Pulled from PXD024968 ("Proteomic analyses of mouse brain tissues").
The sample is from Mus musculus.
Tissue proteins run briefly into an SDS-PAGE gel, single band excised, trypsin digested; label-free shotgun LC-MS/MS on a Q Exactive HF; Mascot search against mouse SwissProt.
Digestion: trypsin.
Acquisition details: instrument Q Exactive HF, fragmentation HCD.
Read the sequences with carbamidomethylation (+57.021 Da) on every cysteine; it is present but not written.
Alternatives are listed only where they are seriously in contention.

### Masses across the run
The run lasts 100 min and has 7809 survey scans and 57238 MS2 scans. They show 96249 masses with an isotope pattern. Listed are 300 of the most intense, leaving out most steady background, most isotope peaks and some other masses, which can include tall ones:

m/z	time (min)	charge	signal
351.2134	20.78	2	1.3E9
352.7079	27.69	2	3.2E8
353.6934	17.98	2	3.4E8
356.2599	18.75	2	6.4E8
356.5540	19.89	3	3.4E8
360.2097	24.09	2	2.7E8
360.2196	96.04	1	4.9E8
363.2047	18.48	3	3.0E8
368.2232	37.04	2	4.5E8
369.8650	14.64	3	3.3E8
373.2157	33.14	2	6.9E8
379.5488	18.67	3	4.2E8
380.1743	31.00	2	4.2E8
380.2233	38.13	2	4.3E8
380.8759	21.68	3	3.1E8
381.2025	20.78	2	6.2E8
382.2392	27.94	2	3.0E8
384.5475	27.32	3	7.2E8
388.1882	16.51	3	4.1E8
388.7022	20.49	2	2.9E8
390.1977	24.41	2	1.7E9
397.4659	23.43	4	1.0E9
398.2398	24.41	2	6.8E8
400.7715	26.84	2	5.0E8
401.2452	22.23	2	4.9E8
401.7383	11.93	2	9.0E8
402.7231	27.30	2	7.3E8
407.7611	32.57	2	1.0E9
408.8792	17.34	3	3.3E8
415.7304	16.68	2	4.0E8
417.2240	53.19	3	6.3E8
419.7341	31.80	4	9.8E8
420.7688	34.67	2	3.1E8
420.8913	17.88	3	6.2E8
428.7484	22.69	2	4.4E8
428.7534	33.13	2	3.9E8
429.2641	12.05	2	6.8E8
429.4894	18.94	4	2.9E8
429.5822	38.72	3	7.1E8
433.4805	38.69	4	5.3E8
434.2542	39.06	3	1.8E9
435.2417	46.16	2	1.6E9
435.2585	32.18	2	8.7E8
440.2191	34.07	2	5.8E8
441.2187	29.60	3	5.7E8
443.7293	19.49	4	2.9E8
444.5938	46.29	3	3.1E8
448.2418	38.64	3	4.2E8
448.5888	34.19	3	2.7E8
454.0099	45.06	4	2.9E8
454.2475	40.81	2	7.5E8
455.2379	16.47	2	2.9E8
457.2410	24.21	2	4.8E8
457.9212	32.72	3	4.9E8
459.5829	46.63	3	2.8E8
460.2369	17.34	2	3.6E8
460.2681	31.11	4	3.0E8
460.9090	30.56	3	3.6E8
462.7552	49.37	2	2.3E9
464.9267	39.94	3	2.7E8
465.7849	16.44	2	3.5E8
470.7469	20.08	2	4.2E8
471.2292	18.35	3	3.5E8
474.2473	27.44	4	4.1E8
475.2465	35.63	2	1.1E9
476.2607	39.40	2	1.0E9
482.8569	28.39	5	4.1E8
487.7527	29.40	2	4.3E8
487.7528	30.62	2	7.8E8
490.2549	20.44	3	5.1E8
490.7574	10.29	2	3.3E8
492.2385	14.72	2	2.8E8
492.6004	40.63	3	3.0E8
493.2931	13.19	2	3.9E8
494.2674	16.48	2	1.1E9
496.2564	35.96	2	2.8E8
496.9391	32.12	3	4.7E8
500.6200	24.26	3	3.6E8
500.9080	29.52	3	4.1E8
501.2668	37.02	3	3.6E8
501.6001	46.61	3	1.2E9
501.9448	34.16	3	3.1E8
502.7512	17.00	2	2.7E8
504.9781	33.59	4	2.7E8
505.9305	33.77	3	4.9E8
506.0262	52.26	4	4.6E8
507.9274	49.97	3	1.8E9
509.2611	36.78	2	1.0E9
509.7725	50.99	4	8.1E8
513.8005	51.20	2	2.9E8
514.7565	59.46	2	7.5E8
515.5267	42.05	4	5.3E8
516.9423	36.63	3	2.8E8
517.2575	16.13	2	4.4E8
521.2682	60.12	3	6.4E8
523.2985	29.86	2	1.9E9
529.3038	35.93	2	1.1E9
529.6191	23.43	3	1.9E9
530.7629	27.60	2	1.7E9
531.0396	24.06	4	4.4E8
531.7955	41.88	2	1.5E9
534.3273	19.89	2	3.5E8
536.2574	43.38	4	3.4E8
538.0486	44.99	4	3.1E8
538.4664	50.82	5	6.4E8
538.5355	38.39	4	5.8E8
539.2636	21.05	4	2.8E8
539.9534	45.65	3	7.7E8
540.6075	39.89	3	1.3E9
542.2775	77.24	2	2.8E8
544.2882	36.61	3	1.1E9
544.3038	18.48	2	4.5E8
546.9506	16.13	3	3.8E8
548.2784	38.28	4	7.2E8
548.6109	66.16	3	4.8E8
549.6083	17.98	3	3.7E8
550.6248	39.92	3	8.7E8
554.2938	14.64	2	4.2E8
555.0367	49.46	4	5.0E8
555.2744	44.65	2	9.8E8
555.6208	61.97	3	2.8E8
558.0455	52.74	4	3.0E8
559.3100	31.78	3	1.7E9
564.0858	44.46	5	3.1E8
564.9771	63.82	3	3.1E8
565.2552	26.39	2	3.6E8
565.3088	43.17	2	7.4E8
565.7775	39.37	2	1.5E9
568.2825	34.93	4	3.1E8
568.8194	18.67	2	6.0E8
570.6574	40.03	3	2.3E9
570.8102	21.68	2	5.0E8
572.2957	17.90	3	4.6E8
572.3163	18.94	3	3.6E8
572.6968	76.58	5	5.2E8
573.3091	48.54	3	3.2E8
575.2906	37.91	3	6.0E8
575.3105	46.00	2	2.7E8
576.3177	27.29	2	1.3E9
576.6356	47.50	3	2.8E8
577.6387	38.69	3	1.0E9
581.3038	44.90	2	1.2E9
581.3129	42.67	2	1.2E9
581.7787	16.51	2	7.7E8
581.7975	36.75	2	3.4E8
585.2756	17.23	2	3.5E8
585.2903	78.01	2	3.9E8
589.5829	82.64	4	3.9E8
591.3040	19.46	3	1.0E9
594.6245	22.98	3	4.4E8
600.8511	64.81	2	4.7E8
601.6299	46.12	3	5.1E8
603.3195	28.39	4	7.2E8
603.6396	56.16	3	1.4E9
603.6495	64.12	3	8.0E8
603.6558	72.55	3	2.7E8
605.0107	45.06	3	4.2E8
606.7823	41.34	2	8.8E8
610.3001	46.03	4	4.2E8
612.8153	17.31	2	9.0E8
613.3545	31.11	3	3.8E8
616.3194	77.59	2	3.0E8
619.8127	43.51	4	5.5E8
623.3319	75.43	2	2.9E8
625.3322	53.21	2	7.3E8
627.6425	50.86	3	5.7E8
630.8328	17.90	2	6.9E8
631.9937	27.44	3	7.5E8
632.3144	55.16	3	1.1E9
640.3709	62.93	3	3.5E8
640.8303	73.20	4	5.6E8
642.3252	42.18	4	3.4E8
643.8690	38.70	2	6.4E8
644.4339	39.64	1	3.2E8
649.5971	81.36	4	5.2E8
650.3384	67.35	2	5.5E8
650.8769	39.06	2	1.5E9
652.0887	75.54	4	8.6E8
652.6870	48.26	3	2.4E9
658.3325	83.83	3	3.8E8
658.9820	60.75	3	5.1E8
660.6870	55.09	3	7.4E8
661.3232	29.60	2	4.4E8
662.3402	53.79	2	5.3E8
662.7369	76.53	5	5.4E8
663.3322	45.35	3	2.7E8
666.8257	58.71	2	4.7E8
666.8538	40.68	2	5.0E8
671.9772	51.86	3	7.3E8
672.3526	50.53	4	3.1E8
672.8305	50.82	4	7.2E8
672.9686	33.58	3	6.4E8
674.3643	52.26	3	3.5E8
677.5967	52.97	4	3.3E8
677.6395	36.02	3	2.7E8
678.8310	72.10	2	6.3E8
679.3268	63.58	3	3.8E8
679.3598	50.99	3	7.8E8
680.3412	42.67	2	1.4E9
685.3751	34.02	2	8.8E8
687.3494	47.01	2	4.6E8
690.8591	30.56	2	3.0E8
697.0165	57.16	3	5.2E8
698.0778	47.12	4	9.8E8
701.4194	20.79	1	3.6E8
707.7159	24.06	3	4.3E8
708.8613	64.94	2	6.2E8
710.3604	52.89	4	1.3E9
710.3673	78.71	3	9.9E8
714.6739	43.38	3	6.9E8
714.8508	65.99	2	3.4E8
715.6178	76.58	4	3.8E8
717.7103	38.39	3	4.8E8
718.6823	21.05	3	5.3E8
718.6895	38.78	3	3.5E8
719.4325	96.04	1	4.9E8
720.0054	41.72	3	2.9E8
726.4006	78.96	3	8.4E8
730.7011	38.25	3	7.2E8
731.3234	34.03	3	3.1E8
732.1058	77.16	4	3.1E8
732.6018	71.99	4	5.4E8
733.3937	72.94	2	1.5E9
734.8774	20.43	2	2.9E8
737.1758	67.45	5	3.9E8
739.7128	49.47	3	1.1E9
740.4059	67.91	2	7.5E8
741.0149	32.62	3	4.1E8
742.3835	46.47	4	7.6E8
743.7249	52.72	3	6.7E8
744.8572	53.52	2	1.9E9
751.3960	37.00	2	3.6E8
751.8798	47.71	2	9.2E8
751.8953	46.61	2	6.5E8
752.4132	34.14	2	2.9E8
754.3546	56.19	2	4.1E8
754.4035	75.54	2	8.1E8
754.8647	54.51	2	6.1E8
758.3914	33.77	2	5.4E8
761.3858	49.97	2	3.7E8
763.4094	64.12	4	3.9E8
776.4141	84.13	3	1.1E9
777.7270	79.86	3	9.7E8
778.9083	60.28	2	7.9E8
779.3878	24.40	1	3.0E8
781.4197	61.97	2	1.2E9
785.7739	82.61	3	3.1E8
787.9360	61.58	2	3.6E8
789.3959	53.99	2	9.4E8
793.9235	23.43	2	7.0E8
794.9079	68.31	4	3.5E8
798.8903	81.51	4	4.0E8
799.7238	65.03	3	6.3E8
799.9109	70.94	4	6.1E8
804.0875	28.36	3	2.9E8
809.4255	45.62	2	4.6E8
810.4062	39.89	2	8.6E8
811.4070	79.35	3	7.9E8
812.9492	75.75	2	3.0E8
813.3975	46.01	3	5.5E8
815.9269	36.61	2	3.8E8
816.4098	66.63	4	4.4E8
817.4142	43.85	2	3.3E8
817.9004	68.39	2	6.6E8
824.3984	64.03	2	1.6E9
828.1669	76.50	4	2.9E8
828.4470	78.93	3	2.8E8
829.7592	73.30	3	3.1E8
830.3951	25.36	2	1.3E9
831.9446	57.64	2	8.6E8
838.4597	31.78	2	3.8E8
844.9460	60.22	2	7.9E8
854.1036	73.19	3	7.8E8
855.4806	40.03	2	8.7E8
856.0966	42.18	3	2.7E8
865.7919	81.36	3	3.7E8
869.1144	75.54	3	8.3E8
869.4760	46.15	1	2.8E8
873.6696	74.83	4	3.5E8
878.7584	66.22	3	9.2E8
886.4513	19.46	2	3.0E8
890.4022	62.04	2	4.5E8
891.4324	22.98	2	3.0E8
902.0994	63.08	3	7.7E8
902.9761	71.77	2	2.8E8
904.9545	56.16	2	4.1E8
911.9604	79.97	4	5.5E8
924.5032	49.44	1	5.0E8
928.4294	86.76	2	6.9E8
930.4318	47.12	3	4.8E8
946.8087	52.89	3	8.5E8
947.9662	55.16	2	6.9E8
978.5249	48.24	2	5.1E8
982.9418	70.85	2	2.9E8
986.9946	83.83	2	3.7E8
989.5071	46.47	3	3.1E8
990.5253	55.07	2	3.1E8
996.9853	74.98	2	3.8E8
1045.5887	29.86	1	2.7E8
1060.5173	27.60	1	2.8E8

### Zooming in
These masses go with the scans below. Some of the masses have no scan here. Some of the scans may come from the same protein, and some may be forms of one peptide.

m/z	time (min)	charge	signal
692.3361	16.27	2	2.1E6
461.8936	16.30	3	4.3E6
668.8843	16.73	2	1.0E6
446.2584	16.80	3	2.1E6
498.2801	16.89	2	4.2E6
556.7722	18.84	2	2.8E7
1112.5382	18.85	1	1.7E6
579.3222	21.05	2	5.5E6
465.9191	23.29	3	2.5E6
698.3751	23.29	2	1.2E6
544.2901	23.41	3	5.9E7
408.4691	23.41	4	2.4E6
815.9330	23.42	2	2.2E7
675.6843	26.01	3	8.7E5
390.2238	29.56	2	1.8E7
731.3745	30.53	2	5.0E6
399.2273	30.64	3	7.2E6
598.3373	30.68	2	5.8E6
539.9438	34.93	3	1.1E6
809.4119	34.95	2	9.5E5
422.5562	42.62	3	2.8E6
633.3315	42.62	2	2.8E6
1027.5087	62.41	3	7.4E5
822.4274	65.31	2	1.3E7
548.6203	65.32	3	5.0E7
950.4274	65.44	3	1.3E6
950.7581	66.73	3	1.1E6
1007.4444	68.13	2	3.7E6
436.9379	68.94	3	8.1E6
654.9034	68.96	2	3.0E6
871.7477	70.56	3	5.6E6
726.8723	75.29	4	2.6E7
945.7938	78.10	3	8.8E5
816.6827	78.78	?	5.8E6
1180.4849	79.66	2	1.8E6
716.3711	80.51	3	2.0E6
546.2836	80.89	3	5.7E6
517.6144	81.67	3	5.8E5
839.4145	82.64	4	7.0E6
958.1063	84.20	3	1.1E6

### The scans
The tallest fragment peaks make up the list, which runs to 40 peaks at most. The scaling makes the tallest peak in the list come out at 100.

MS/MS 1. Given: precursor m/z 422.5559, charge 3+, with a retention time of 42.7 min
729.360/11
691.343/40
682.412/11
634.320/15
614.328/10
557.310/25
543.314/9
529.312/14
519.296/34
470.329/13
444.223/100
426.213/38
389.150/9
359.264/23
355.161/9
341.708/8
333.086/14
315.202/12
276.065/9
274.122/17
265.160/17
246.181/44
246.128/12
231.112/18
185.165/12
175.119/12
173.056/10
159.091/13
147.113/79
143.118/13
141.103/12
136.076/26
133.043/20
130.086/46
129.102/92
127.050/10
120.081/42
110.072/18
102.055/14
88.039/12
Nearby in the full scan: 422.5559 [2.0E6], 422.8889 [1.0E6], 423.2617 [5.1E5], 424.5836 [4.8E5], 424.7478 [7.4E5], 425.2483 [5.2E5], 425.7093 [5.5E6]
Assigned peaks:
444.223,b4-H2O
129.102,y1-H2O
147.113,y1
130.086,y1-NH3
246.181,y2
120.081,Imm-F
691.343,y6
519.296,y4
557.310,b5-H2O
359.264,y3
133.043,Imm-C(cam)
274.122,CL internal
634.320,y5
333.086,GDC internal
102.055,a1
88.039,Imm-D
246.128,CL-CO internal
729.360,b7-H2O
173.056,GD internal
614.328,b6-H2O
389.150,DCL internal
276.065,DC internal
Candidate peptides:
1) EFKGLGDCLVK	0.99

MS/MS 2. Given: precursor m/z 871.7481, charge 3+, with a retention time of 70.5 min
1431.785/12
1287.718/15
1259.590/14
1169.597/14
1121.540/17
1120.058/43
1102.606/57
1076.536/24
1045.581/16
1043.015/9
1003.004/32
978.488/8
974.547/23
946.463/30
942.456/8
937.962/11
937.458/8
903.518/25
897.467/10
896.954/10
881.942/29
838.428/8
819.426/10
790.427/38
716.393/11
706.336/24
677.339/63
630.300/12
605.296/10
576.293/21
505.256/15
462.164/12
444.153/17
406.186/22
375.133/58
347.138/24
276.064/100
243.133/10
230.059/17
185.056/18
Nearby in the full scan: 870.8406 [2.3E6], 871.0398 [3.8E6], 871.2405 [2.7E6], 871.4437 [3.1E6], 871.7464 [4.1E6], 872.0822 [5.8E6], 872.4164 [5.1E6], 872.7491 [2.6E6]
Assigned peaks:
276.064,b2
677.339,y6
375.133,b3
1102.606,y11
1120.058,y22++
790.427,y7
1003.004,y20++
946.463,y19++
881.942,y18++
903.518,y8
1076.536,y21++
347.138,a3
974.547,y9
406.186,y3
576.293,y5
444.153,b4-H2O
1045.581,y10
505.256,y4
1287.718,y13
1169.597,y23++
462.164,b4
1431.785,y15
716.393,y15++
937.962,y19-NH3++
243.133,LE internal
937.458,y19-H2O++
838.428,y17++
Candidate peptides:
1) CDVSFLESEDGSGKGAALITAVACR	0.99

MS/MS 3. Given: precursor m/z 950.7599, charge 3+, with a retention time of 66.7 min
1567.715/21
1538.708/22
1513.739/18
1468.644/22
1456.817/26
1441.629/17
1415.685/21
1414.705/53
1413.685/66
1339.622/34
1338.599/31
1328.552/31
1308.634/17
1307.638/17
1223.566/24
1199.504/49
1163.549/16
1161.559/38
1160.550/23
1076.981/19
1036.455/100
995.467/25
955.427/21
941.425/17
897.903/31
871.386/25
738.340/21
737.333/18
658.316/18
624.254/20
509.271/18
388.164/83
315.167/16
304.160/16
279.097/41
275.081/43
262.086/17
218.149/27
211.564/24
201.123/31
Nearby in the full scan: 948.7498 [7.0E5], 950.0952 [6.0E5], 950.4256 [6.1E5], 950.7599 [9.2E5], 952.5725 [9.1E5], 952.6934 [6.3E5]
Assigned peaks:
279.097,b2
201.123,y2-NH3
897.903,y16++
1338.599,y12
218.149,y2
1223.566,y11
738.340,y6 iso1
624.254,y5
737.333,y6
315.167,y3-H2O
Candidate peptides:
1) YDATM[Oxidation]VEINPMVEDSDGKVLCMDAK isolated at M+3	0.80
2) YDATM[Oxidation]VEIN[Deamidated]PMVEDSDGKVLCMDAK isolated at M+2	0.10
The 1 Da shift has two readings: isotope or deamidation.

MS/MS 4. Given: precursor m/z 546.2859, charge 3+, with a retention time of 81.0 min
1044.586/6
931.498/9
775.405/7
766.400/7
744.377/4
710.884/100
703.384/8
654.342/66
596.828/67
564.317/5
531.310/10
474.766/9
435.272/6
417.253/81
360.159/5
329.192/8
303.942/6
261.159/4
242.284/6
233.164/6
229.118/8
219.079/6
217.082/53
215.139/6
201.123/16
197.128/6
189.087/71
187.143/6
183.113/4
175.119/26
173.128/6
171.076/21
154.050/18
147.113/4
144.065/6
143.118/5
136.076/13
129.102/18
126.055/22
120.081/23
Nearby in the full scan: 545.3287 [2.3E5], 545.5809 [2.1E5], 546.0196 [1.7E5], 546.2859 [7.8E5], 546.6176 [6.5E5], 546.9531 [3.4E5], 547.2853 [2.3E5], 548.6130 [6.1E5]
Assigned peaks:
710.884,y11++
417.253,y6++
189.087,a2
596.828,y9++
654.342,y10++
217.082,b2
175.119,y1
120.081,Imm-F
201.123,LD-CO internal
531.310,y8++
931.498,y7-NH3
474.766,y7++
229.118,LD internal
703.384,y5-NH3
775.405,y12++
766.400,y12-H2O++
1044.586,y8-NH3
435.272,y3
233.164,IF-CO internal
360.159,LDM internal
564.317,y4
261.159,IF internal
Candidate peptides:
1) SELDMLDIREIFR	0.99

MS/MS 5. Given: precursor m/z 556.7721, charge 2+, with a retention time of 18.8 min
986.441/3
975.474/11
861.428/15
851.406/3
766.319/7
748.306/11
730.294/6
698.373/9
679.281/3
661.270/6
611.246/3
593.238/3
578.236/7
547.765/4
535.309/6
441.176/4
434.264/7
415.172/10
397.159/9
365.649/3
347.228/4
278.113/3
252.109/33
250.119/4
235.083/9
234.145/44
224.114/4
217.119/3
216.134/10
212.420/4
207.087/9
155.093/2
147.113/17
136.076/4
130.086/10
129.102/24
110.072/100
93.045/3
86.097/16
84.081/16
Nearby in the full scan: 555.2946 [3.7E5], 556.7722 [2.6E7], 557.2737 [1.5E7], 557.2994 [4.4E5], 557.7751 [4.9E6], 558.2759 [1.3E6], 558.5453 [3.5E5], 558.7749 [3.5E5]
Assigned peaks:
110.072,Imm-H
234.145,y2
252.109,b2
129.102,y1-H2O
147.113,y1
86.097,Imm-L/I
84.081,Imm-K-NH3
861.428,y7
748.306,b6-H2O
975.474,y8
216.134,y2-H2O
130.086,y1-NH3
415.172,b3
235.083,b2-NH3
397.159,b3-H2O
698.373,y6
434.264,y4
578.236,b4
766.319,b6
535.309,y5
661.270,b5-H2O
224.114,a2
347.228,y3
547.765,precursor-H2O++
136.076,Imm-Y
250.119,NY-CO internal
441.176,NYY internal
278.113,NY internal
679.281,b5
217.119,y2-NH3
Candidate peptides:
1) HNYYTSISK	0.99

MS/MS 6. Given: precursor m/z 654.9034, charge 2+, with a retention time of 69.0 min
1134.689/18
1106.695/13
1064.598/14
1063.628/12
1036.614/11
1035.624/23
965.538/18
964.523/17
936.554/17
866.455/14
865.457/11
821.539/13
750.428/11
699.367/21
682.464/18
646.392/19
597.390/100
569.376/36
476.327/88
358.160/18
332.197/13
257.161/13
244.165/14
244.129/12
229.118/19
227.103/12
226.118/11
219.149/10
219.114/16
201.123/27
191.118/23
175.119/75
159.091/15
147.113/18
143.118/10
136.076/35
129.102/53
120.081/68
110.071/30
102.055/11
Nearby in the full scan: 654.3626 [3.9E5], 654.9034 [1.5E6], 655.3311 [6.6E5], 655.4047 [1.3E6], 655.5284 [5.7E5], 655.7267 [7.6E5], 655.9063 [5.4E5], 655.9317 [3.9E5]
Assigned peaks:
597.390,y10++
476.327,y8++
175.119,y1
569.376,y5
201.123,a2
1035.624,b9
646.392,precursor-NH3++
229.118,b2
1134.689,b10
358.160,b3
682.464,y6
936.554,b8
1106.695,a10
821.539,y7-NH3
257.161,y2-NH3
102.055,Imm-E
Candidate peptides:
1) DLEIRIPVVVR	0.99

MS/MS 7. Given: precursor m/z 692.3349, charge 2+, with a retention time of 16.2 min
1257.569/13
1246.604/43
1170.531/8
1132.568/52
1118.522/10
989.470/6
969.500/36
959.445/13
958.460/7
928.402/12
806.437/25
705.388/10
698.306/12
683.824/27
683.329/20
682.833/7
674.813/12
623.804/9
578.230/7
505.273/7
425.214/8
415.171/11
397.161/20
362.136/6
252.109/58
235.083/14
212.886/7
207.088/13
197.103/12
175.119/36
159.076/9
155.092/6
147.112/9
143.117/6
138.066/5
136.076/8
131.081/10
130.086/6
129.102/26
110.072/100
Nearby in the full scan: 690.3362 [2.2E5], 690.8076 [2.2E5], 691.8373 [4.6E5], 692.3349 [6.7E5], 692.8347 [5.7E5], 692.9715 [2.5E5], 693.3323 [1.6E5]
Relative to scan 5, the neutral mass is about 271.13 Da heavier. Shared peaks include scan 5's b2, b3 and b4. Shifted by that mass: that scan's y2 to 505.273 (y4 here), y4 to 705.388 (y6 here), y5 to 806.437 (y7 here), y6 to 969.500 (y8 here), y7 to 1132.568 (y9 here).
Assigned peaks:
110.072,Imm-H
252.109,b2
1132.568,y9
1246.604,y10
969.500,y8
175.119,y1
683.824,precursor-NH3++
806.437,y7
683.329,precursor-H2O++
397.161,b3-H2O
235.083,b2-NH3
415.171,b3
705.388,y6
623.804,y10++
136.076,Imm-Y
505.273,y4
578.230,b4
Candidate peptides:
1) HNYYTSISKDR	0.99
Looks chimeric with: GRLQTESGEYSR, 2+, precursor 691.83. Ions: y3 425.214, y6 698.306, y8 928.402, b9 958.460

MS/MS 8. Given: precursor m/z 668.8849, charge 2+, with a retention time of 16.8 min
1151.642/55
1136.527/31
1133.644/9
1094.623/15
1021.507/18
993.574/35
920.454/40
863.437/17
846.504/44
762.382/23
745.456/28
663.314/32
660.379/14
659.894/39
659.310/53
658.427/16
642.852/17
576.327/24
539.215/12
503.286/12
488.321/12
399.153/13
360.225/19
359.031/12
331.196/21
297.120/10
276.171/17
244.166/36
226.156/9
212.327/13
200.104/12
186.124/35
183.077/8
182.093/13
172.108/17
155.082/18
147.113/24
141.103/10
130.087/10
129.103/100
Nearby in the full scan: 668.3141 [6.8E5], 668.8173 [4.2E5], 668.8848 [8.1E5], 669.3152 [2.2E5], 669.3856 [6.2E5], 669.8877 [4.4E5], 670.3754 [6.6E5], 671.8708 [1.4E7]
Assigned peaks:
129.103,y1-H2O
1151.642,y12
846.504,y9
186.124,b2
993.574,y10
745.456,y8
147.113,y1
576.327,y12++
360.225,y4
658.427,y7
1094.623,y11
488.321,y5
130.087,y1-NH3
1133.644,y12-H2O
Candidate peptides:
1) GKGTFTSGLKGGVK	0.99
Looks chimeric with: QADTGTVCATSPK, 2+, precursor 668.31. Ions: b2 200.104, y2 244.166, y3 331.196, y5 503.286, y6 663.314, y7 762.382, y9 920.454, y11 1136.527

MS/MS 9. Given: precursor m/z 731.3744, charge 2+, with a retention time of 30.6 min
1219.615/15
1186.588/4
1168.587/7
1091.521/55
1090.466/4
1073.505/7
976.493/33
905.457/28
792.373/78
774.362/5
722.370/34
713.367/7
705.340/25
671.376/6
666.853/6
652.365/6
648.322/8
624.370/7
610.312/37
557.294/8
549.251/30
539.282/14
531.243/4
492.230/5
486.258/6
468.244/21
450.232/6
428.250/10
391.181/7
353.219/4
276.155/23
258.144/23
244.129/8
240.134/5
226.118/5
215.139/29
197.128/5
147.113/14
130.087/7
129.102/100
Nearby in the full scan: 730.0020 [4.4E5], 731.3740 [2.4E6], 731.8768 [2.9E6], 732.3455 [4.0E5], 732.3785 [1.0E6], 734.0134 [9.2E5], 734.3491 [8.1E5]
Assigned peaks:
129.102,y1-H2O
792.373,y8
1091.521,y11
610.312,y12++
722.370,precursor-H2O++
976.493,y10
549.251,y5
215.139,a2
905.457,y9
705.340,y7
258.144,y2-H2O
276.155,y2
468.244,b4-H2O
1219.615,y12
539.282,b5-H2O
147.113,y1
428.250,IKDA internal
244.129,KD internal
648.322,y6
557.294,b5
391.181,y3
1073.505,y11-H2O
130.087,y1-NH3
1168.587,b12-H2O
666.853,y13++
486.258,b4
652.365,b6-H2O
492.230,y4
774.362,y8-H2O
1186.588,b12
353.219,b3-H2O
531.243,y5-H2O
Candidate peptides:
1) EIKDAISGVGTDEK	0.99

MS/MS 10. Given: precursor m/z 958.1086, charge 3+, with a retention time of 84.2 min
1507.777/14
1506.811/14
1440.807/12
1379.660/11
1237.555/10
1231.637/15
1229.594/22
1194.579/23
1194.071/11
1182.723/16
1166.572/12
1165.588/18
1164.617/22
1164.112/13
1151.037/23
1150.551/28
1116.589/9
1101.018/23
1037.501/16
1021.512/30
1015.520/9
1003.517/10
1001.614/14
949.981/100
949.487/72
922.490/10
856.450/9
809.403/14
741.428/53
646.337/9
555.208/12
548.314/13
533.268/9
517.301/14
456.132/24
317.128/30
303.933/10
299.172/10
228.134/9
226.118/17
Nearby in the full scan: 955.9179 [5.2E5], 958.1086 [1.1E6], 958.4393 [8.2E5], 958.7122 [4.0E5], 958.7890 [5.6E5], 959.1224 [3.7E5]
Assigned peaks:
1150.551,y20++
456.132,b4-H2O
1101.018,y19++
1165.588,y10
1037.501,y9
517.301,y5
809.403,y7
555.208,b5-H2O
922.490,y8
646.337,y6
Candidate peptides:
1) ENDDVVSEDLVQQDVQDLYEAGELK and a sodium ion in place of a proton (+21.982 Da), position not fixed by the fragments	0.40

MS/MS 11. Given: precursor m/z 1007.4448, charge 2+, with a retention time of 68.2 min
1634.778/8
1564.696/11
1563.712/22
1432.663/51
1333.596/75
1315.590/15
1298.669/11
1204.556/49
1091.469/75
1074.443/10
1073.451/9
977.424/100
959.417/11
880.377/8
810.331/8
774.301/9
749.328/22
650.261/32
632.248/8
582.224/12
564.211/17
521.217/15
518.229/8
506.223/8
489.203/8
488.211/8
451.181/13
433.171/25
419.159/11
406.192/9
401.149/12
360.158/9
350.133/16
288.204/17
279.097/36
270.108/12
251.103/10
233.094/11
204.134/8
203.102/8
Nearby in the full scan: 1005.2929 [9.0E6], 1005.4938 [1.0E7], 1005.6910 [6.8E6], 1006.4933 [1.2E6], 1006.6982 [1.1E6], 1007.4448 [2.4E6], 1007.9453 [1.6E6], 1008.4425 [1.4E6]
Assigned peaks:
977.424,y9
1091.469,y10
1333.596,y12
1432.663,y13
1204.556,y11
279.097,b2
650.261,y6
433.171,b4-H2O
1563.712,y14
749.328,y7
564.211,b5-H2O
350.133,b3
1315.590,y12-H2O
521.217,y5
451.181,b4
582.224,b5
419.159,DATM internal
233.094,TM internal
959.417,y9-H2O
1074.443,y10-NH3
251.103,a2
1073.451,y10-H2O
406.192,y4
360.158,MVE internal
810.331,b7
204.134,y2
880.377,y8
632.248,y6-H2O
Candidate peptides:
1) YDATMVEINPMVEDSDGK	0.99

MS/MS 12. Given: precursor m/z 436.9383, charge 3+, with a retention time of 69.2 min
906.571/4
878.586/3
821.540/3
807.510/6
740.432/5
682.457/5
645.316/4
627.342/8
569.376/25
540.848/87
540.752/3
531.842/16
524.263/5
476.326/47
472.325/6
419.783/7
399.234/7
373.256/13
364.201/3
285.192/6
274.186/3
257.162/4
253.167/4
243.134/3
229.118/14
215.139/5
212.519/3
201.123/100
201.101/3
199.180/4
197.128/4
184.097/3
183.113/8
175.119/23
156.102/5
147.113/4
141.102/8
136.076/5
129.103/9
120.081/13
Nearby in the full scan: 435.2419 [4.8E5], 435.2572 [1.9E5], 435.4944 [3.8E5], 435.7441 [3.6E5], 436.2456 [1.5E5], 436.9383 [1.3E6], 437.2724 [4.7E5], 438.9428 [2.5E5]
The same neutral mass as scan 6, at another charge and at about the same time. Recurring here: that scan's b2, y1, y5, y6 and y8++.
Assigned peaks:
201.123,a2
540.848,y9++
476.326,y8++
569.376,y5
175.119,y1
531.842,y9-H2O++
229.118,b2
373.256,y3
627.342,b5
399.234,EIR internal
419.783,y7++
472.325,y4
285.192,y5++
740.432,b6
682.457,y6
215.139,LE-CO internal
257.162,y2-NH3
197.128,PV internal
821.540,y7-NH3
274.186,y2
243.134,LE internal
Candidate peptides:
1) DLEIRIPVVVR	0.99

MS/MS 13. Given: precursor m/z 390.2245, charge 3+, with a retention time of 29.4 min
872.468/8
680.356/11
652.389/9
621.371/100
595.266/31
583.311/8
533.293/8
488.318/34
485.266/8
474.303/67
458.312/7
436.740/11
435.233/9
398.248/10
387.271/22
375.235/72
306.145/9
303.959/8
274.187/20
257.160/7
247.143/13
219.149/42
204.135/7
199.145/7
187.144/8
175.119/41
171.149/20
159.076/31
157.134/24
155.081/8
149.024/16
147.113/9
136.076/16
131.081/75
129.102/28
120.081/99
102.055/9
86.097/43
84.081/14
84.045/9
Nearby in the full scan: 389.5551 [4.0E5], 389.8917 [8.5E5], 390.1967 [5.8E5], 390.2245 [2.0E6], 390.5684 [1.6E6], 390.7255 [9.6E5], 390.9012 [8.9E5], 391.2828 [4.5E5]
Assigned peaks: -
Candidate peptides: no peptide assigned

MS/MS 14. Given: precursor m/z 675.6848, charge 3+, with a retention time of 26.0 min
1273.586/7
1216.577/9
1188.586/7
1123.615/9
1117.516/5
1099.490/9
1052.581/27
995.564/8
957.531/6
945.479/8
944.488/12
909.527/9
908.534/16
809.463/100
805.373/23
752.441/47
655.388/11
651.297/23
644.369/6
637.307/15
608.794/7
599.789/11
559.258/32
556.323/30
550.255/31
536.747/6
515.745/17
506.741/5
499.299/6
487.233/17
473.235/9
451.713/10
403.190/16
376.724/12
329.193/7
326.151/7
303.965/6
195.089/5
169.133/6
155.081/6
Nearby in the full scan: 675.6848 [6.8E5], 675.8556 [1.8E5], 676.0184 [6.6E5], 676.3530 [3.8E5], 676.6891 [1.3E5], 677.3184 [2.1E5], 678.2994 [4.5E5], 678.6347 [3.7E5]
Assigned peaks:
809.463,y9
752.441,y8
559.258,b12++
550.255,b12-H2O++
556.323,y6
1052.581,y12
651.297,b6
805.373,b8
515.745,b11++
487.233,b10++
403.190,b8++
908.534,y10
637.307,b14++
944.488,y21++
376.724,y8++
599.789,b13-H2O++
655.388,y7
451.713,b9++
1099.490,b12-H2O
1123.615,y13
1216.577,b13
995.564,y11
1273.586,b14
1188.586,a13
326.151,b6++
608.794,b13++
329.193,y3
499.299,y5
155.081,PG internal
1117.516,b12
506.741,b11-H2O++
195.089,b2
Candidate peptides:
1) HGNRGEPGPAGSVGPVGAVGPR	0.99

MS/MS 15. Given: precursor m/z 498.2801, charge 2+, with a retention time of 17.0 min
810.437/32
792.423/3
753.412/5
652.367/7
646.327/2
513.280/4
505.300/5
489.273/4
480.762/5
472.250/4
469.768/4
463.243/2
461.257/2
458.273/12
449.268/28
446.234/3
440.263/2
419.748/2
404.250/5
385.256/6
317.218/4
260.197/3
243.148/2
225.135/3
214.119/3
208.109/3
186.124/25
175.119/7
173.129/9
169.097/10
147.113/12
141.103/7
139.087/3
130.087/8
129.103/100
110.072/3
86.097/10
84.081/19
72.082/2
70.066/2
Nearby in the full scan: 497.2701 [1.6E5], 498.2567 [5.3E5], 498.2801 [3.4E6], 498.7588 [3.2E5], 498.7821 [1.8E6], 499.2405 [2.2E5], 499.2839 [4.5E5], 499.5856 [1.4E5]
Compared with scan 8, the neutral mass is about 341.21 Da lighter. Recurring here: scan 8's b2 and y1. Moved by the same mass: that scan's y7 to 317.218 (y3 here), y8 to 404.250 (y4 here), y9 to 505.300 (y5 here), y10 to 652.367 (y6 here), y11 to 753.412 (y7 here).
Assigned peaks:
129.103,y1-H2O
810.437,y8
186.124,b2
84.081,Imm-K-NH3
147.113,y1
86.097,Imm-L/I
169.097,b2-NH3
130.087,y1-NH3
652.367,y6
753.412,y7
404.250,y4
505.300,y5
469.768,y9++
317.218,y3
489.273,precursor-H2O++
260.197,y2
792.423,y8-H2O
225.135,b3-H2O
243.148,b3
461.257,y9-NH3++
Candidate peptides:
1) GKGTFTSGLK	0.99

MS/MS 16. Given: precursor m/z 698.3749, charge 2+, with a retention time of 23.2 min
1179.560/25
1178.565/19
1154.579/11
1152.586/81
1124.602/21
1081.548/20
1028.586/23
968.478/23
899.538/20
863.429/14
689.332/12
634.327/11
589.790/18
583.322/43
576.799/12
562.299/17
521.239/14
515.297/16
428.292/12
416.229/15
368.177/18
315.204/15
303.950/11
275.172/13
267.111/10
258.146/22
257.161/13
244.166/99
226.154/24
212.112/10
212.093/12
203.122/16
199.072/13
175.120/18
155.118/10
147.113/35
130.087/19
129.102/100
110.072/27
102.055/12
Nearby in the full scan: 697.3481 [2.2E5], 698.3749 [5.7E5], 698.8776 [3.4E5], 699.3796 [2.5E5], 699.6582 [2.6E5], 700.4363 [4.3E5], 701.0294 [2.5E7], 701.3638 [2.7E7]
Assigned peaks:
129.102,y1-H2O
244.166,y2
1152.586,b10
583.322,y10++
147.113,y1
110.072,Imm-H
226.154,y2-H2O
1028.586,y9
968.478,b8
1124.602,a10
899.538,y8
1081.548,b9
130.087,y1-NH3
368.177,b3
203.122,a2
315.204,y3
102.055,Imm-E
576.799,b10++
428.292,y4
267.111,HE internal
Candidate peptides:
1) VMHETVRDLAPK	0.99

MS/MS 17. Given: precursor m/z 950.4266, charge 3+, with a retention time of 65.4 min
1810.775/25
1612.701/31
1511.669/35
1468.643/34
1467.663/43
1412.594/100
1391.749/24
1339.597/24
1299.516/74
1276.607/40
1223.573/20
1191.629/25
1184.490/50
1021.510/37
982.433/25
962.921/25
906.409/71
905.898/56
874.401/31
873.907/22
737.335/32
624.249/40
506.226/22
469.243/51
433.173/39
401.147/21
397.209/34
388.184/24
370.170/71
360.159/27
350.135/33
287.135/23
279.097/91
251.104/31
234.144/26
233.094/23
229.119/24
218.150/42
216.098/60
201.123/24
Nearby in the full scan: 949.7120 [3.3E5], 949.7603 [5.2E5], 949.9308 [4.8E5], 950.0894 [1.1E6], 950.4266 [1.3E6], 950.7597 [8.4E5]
Assigned peaks:
279.097,b2
905.898,y16++
1467.663,y13
218.150,y2
624.249,y5
433.173,b4-H2O
1021.510,y9
350.135,b3
737.335,y6
874.401,y16-CH4SO++ iso1
251.104,a2
360.159,y6-H2O++
962.921,y17++
1810.775,y16
388.184,SDGK internal
201.123,y2-NH3
873.907,y16-CH4SO++
1223.573,y11
Candidate peptides:
1) YDATMVEINPM[Oxidation]VEDSDGKVLCMDAK isolated at M+2	0.80
2) YDATMVEINP[Oxidation]MVEDSDGKVLCMDAK isolated at M+2	0.10
The fragments leave the site open.

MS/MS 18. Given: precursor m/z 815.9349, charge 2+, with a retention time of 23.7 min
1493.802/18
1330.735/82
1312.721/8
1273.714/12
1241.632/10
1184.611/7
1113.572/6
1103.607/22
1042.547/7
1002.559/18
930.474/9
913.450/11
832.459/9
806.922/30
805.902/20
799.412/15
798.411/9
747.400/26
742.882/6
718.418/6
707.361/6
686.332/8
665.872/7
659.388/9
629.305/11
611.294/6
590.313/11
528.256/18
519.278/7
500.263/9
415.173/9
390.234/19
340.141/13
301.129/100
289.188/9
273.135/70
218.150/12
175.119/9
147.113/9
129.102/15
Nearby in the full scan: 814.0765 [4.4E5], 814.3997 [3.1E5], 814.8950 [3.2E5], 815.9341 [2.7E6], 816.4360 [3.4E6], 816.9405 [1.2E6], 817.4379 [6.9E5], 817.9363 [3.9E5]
Assigned peaks:
301.129,b2
1330.735,y14
273.135,a2
806.922,precursor-H2O++
747.400,y15++
1103.607,y11
390.234,y4
1002.559,y10
1493.802,y15
528.256,b5
129.102,y1-H2O
799.412,b8
340.141,b3-H2O
1273.714,y13
218.150,y2
629.305,b6
913.450,b9
590.313,y6
1241.632,b12
832.459,y8
147.113,y1
500.263,a5
289.188,y3
415.173,b4
1312.721,y14-H2O
686.332,b7
665.872,y14++
519.278,y5
742.882,b15++
718.418,y7
707.361,b14++
611.294,b6-H2O
Candidate peptides:
1) HYGGLTGLNKAETAAK	0.99

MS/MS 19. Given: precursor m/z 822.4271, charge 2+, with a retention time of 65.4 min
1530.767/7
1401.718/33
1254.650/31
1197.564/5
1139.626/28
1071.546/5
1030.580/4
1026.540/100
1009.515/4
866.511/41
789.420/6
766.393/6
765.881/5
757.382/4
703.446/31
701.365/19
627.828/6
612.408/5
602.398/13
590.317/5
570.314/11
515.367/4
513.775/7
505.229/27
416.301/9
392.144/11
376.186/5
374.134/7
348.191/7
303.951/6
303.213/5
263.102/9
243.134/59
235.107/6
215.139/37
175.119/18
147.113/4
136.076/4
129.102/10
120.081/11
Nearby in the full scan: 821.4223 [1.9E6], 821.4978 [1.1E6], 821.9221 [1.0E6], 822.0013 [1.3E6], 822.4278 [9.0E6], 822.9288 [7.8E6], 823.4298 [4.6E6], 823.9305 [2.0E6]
Assigned peaks:
1026.540,y8
243.134,b2
866.511,y7
215.139,a2
1401.718,y11
1254.650,y10
703.446,y6
1139.626,y9
505.229,b4
701.365,y11++
175.119,y1
602.398,y5
392.144,EFD internal
570.314,y9++
120.081,Imm-F
416.301,y3
263.102,FD internal
374.134,EFD-H2O internal
1530.767,y12
513.775,y8++
627.828,y10++
235.107,FD-CO internal
765.881,y12++
303.213,y2
376.186,FDI internal
515.367,y4
1009.515,y8-NH3
136.076,Imm-Y
Candidate peptides:
1) IEFDICYTSVLKR	0.99

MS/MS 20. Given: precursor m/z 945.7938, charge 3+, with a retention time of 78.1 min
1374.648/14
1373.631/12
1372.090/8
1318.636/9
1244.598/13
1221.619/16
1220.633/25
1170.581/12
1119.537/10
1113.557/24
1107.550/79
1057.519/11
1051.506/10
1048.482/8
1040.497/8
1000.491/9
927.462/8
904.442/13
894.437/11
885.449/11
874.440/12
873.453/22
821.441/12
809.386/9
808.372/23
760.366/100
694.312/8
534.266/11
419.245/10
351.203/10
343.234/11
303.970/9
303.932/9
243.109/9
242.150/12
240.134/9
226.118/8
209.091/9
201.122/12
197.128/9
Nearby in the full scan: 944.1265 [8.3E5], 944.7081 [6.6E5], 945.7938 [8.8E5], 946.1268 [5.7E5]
Assigned peaks:
760.366,y6
1107.550,y9
1220.633,y10
1113.557,b10
808.372,b14++
873.453,y7
1244.598,b11
201.122,b2
1373.631,b12
242.150,LQ internal
885.449,b8
534.266,y4
419.245,y3
243.109,NQ internal
927.462,y8-NH3
Candidate peptides:
1) VTDN[Deamidated]GLQRVEMENQIYAIPEDIMR	0.75
2) VTDNGLQ[Deamidated]RVEMENQIYAIPEDIMR	0.05
The fragments leave the site open.

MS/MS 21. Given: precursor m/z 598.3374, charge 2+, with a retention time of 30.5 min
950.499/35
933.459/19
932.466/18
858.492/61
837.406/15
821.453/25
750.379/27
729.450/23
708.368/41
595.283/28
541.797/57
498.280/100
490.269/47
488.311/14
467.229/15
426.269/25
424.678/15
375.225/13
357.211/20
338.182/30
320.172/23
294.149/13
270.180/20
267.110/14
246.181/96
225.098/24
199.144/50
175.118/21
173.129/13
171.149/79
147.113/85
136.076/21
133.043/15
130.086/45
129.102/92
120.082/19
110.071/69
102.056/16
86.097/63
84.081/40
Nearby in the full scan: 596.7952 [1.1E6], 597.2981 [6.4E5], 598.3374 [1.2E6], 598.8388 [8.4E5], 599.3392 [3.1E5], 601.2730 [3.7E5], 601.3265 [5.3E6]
Assigned peaks:
498.280,y8++
246.181,y2
129.102,y1-H2O
147.113,y1
110.071,Imm-H
86.097,Imm-L/I
858.492,y7
541.797,y9++
130.086,y1-NH3
708.368,b6
84.081,Imm-K-NH3
950.499,b8
338.182,b3
595.283,b5
821.453,b7
225.098,SH internal
729.450,y6
320.172,b3-H2O
357.211,y3-H2O
933.459,b8-NH3
102.056,Imm-E
467.229,b4
488.311,y4
267.110,HE internal
375.225,y3
173.129,a2
Candidate peptides:
1) LSHEQLLEVK	0.99

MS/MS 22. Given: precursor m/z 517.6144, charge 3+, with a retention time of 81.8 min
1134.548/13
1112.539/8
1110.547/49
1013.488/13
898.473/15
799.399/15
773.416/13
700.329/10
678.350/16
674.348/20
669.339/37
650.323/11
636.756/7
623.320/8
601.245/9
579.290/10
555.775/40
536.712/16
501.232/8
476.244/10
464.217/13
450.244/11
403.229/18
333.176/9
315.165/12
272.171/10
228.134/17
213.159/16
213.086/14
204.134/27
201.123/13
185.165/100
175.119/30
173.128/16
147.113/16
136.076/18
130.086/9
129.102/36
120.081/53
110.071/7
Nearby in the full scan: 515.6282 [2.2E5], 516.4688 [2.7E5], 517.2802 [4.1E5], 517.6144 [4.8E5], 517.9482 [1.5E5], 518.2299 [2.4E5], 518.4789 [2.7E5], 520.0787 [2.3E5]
Assigned peaks:
120.081,Imm-F
1110.547,y9
555.775,y9++
175.119,y1
228.134,b2
898.473,y7
1013.488,y8
110.071,Imm-H
Candidate peptides:
1) QVVLPDHFPERGR isolated at M+1	0.80

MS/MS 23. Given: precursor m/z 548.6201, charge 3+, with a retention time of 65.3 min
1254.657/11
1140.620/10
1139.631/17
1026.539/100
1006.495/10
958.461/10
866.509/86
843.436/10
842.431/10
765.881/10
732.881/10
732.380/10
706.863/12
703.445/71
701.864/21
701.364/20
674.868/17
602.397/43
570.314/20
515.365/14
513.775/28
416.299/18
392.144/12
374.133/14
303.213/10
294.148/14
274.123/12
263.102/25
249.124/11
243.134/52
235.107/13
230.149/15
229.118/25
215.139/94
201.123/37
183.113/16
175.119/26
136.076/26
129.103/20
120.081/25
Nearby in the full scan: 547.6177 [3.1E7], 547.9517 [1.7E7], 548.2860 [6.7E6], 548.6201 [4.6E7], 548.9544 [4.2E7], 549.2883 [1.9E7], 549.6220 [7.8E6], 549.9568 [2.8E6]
Same neutral mass as scan 19, in a different charge state and at about the same time. Recurring here: scan 19's y7, y8, y8++, y9, y9++, y10, y11++ and y12++.
Assigned peaks:
1026.539,y8
215.139,a2
866.509,y7
703.445,y6
243.134,b2
602.397,y5
201.123,DI-CO internal
513.775,y8++
175.119,y1
136.076,Imm-Y
120.081,Imm-F
263.102,FD internal
229.118,DI internal
701.864,y11++ iso1
701.364,y11++
570.314,y9++
416.299,y3
1139.631,y9
374.133,EFD-H2O internal
515.365,y4
235.107,FD-CO internal
392.144,EFD internal
274.123,IC internal
1254.657,y10
765.881,y12++
303.213,y2
Candidate peptides:
1) IEFDICYTSVLKR	0.99

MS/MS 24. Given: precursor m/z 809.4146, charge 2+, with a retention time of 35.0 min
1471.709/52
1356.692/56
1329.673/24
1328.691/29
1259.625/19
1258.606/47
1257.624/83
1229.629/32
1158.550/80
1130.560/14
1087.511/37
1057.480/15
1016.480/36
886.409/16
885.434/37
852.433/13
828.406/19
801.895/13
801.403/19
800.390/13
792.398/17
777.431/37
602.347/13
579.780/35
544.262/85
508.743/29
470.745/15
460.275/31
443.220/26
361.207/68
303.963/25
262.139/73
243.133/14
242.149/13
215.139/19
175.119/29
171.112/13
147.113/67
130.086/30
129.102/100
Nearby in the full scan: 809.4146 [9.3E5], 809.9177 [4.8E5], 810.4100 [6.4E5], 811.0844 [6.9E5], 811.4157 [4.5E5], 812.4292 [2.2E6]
Assigned peaks:
129.102,y1-H2O
544.262,b11++
1257.624,b13
1158.550,b12
262.139,y2
361.207,y3
147.113,y1
1356.692,b14
1471.709,b15
1087.511,b11
885.434,b9
1016.480,b10
579.780,b12++
1229.629,a13
460.275,y4
130.086,y1-NH3
1328.691,a14
508.743,b10++
443.220,b9++
828.406,b8
1130.560,a12
171.112,AV internal
242.149,QL internal
602.347,y6
Candidate peptides:
1) RAAQLCGAGMAAVVDK	0.99

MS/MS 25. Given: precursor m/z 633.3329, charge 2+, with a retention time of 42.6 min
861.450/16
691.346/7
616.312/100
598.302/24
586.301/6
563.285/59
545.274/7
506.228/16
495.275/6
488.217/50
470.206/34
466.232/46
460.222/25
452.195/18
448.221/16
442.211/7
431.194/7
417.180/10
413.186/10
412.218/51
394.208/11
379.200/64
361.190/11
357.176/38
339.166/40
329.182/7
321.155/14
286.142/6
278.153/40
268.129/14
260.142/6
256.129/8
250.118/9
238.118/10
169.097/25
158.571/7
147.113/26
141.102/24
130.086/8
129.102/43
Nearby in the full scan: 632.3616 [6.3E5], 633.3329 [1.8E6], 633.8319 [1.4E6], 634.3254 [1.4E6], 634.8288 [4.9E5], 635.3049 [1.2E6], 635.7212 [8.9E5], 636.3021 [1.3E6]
Assigned peaks:
616.312,y5-H2O
129.102,y1-H2O
147.113,y1
861.450,y8
394.208,y7-NH3++
130.086,y1-NH3
691.346,y6
495.275,y9++
Candidate peptides:
1) EFKGLGDCLVK	0.90

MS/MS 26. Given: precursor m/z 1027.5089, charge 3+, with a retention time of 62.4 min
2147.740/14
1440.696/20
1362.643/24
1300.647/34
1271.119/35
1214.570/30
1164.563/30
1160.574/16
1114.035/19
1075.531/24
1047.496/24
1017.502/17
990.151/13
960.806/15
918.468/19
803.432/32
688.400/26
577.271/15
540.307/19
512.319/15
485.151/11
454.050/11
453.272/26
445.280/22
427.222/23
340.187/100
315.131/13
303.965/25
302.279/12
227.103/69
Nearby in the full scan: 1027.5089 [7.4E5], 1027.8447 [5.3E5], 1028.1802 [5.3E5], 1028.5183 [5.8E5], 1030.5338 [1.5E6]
Assigned peaks:
340.187,PEL internal
227.103,PE internal
1271.119,y23++
803.432,y7
1214.570,y22++
688.400,y6
453.272,PELL internal
1362.643,y12
1047.496,y9
427.222,b4
445.280,y4
1440.696,y26++
540.307,b5
918.468,y8
1017.502,b19++
1160.574,y10
960.806,y26+++
Candidate peptides:
1) LSPELLTTGSFETKDVSDIEDDKDGIQK	0.90

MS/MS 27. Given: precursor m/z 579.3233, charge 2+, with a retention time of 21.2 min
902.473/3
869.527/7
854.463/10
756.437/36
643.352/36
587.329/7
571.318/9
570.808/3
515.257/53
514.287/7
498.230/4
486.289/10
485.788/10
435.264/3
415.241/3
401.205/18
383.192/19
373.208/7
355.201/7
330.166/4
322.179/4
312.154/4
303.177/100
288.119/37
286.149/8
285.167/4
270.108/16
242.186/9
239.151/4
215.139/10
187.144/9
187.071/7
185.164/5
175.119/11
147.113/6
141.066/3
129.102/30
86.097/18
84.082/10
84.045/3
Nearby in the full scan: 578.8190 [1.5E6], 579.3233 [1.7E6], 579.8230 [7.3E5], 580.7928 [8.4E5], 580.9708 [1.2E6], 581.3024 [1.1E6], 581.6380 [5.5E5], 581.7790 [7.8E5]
Assigned peaks:
303.177,y2
515.257,y4
288.119,b3
643.352,y5
756.437,y6
383.192,b4-H2O
86.097,Imm-L/I
401.205,b4
270.108,b3-H2O
175.119,y1
486.289,a5
215.139,TL internal
854.463,b8
485.788,y8++
84.082,Imm-K-NH3
242.186,LK internal
187.144,TL-CO internal
286.149,y2-NH3
187.071,b2
514.287,b5
373.208,a4
869.527,y7
322.179,y5++
330.166,DTL internal
312.154,DTL-H2O internal
285.167,y2-H2O
498.230,y4-NH3
435.264,y7++
84.045,Imm-Q-NH3
Candidate peptides:
1) ADTLLKPDQR isolated at M+1	0.90

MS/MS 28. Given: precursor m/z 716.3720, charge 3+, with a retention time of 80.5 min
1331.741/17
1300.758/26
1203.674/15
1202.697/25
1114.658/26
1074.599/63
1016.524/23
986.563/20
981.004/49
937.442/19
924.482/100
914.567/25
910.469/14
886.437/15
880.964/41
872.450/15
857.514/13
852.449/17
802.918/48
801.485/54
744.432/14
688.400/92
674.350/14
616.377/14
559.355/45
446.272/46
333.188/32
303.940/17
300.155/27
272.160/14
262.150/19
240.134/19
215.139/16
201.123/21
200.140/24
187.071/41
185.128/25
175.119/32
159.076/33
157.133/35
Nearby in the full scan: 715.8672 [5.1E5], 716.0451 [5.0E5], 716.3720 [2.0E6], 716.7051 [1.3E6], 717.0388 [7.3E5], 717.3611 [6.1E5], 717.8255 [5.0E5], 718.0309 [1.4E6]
Assigned peaks:
924.482,y17++
688.400,y6
1074.599,y9
801.485,y7
802.918,y14++
446.272,y4
559.355,y5
187.071,b2
880.964,y16++
157.133,AI-CO internal
159.076,a2
175.119,y1
333.188,y3
300.155,b3
185.128,AI internal
1202.697,y10
914.567,y8
201.123,IS internal
262.150,y2
852.449,y15++
1331.741,y11
872.450,y16-NH3++
272.160,a3
Candidate peptides:
1) DAISGVGTDEKCLIEILASR	0.99

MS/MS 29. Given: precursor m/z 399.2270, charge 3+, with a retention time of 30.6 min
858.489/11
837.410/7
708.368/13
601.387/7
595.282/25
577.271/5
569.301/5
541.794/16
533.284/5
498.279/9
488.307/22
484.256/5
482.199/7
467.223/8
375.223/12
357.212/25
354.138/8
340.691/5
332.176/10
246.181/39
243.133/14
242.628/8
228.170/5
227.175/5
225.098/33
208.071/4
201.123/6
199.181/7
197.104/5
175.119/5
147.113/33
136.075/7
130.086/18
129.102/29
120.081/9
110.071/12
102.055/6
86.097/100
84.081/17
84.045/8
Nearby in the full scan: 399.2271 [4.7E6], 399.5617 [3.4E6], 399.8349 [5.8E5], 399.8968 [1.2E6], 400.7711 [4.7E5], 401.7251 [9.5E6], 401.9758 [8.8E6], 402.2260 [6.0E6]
Same neutral mass as scan 21, in a different charge state and at about the same time. Recurring here: scan 21's b6, y1, y2, y3, y4, y7, y8++ and y9++.
Assigned peaks:
86.097,Imm-L/I
246.181,y2
225.098,SH internal
147.113,y1
129.102,y1-H2O
357.212,y3-H2O
595.282,b5
488.307,y4
130.086,y1-NH3
84.081,Imm-K-NH3
541.794,y9++
243.133,LE internal
708.368,b6
110.071,Imm-H
375.223,y3
858.489,y7
498.279,y8++
84.045,Imm-E-H2O
467.223,b4
354.138,SHE internal
199.181,LL-CO internal
601.387,y5
482.199,SHEQ internal
102.055,Imm-E
201.123,b2
533.284,y9-NH3++
197.104,SH-CO internal
227.175,LL internal
228.170,y2-H2O
577.271,b5-H2O
Candidate peptides:
1) LSHEQLLEVK	0.99

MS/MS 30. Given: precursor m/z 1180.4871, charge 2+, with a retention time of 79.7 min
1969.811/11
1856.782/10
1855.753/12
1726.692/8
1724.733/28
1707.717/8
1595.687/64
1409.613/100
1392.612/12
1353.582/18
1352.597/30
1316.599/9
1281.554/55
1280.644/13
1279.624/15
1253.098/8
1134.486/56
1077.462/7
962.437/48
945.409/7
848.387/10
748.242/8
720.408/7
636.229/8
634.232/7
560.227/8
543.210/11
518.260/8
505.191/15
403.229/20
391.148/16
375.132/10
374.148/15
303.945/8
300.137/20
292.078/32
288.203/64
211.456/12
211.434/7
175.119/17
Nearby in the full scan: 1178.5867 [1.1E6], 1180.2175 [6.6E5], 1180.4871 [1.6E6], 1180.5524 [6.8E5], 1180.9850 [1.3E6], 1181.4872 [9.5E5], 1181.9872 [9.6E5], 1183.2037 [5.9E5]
Assigned peaks:
1409.613,y13
1595.687,y14
288.203,y2
1134.486,y10
1281.554,y11
962.437,y8
292.078,b2
1352.597,y12
1724.733,y15
403.229,y3
175.119,y1
391.148,b3
374.148,CVN internal
505.191,b4
1855.753,y16
1969.811,y17
848.387,y7
375.132,NME internal
748.242,b6-NH3
636.229,b5
518.260,y4
1707.717,y15-NH3
945.409,y8-NH3
1077.462,y9
Candidate peptides:
1) MCVNMEWGAFGDNGCLDDLR	0.99

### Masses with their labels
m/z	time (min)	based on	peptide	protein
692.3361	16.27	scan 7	HNYYTSISKDR	Pgam2
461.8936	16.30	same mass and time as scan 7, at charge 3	HNYYTSISKDR	Pgam2
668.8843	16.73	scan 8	GKGTFTSGLKGGVK	Sucla2
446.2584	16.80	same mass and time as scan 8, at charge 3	GKGTFTSGLKGGVK	Sucla2
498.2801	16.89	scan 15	GKGTFTSGLK	Sucla2
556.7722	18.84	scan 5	HNYYTSISK	Pgam2
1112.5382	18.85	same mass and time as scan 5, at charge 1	HNYYTSISK	Pgam2
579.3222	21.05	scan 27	ADTLLKPDQR isolated at M+1	Ttn
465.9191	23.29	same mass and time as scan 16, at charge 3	VMHETVRDLAPK	Hk2
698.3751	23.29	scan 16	VMHETVRDLAPK	Hk2
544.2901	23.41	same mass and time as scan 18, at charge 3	HYGGLTGLNKAETAAK	Pgam2 (or a close relative)
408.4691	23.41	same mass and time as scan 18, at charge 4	HYGGLTGLNKAETAAK	Pgam2 (or a close relative)
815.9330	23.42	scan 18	HYGGLTGLNKAETAAK	Pgam2 (or a close relative)
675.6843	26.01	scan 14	HGNRGEPGPAGSVGPVGAVGPR	Col1a2
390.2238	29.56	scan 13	unknown	-
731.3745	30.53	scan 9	EIKDAISGVGTDEK	Anxa6
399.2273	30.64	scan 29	LSHEQLLEVK	Hk2
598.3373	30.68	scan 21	LSHEQLLEVK	Hk2
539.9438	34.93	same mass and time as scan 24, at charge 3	RAAQLCGAGMAAVVDK	Hk2
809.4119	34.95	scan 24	RAAQLCGAGMAAVVDK	Hk2
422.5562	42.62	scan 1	EFKGLGDCLVK	Slc25a5
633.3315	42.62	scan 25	EFKGLGDCLVK	Slc25a5
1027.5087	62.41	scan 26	LSPELLTTGSFETKDVSDIEDDKDGIQK	Hk2
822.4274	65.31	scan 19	IEFDICYTSVLKR	Pgam2
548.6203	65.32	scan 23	IEFDICYTSVLKR	Pgam2
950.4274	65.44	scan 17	YDATMVEINPM[Oxidation]VEDSDGKVLCMDAK isolated at M+2 (site uncertain)	Sucla2
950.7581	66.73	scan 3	YDATM[Oxidation]VEINPMVEDSDGKVLCMDAK isolated at M+3 (uncertain)	Sucla2
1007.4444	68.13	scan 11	YDATMVEINPMVEDSDGK	Sucla2
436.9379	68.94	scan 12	DLEIRIPVVVR	Sucla2
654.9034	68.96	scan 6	DLEIRIPVVVR	Sucla2
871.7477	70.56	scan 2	CDVSFLESEDGSGKGAALITAVACR	Hk2
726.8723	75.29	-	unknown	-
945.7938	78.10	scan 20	VTDN[Deamidated]GLQRVEMENQIYAIPEDIMR (site uncertain)	Hk2
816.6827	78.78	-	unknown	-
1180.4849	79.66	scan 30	MCVNMEWGAFGDNGCLDDLR	Hk2
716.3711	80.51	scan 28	DAISGVGTDEKCLIEILASR	Anxa6
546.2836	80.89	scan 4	SELDMLDIREIFR	Anxa6
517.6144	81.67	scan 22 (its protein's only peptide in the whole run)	QVVLPDHFPERGR isolated at M+1 (uncertain)	Kctd16, if the peptide is right (rests on one peptide)
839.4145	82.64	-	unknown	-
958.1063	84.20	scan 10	ENDDVVSEDLVQQDVQDLYEAGELK + a sodium ion in place of a proton (+21.982 Da) (site open) (only a guess)	Anxa6, if the peptide is right

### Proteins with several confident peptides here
- Scans 2, 16, 20, 21, 24, 26, 29 and 30: 7 peptides of Hexokinase-2 (Hk2, O08528). These scans cover residues 97-120, 324-351, 479-488, 703-722, 829-844 and 874-910 of its 917 residues.
- Scans 3, 6, 8, 11, 12, 15 and 17: 5 peptides of Succinate--CoA ligase [ADP-forming] subunit beta, mitochondrial (Sucla2, Q9Z2I9). These scans cover residues 107-120, 250-274 and 397-407 of its 463 residues.
- Scans 4, 9 and 28: 3 peptides of Annexin A6 (Anxa6, P14824). These scans cover residues 100-122 and 282-294 of its 673 residues. Scan 10 may belong here too.
- Scans 5, 7, 18, 19 and 23: 4 peptides of Phosphoglycerate mutase 2 (Pgam2, O70250). These scans cover residues 50-62, 91-106 and 130-140 of its 253 residues. 1 of the peptides could also come from a close relative.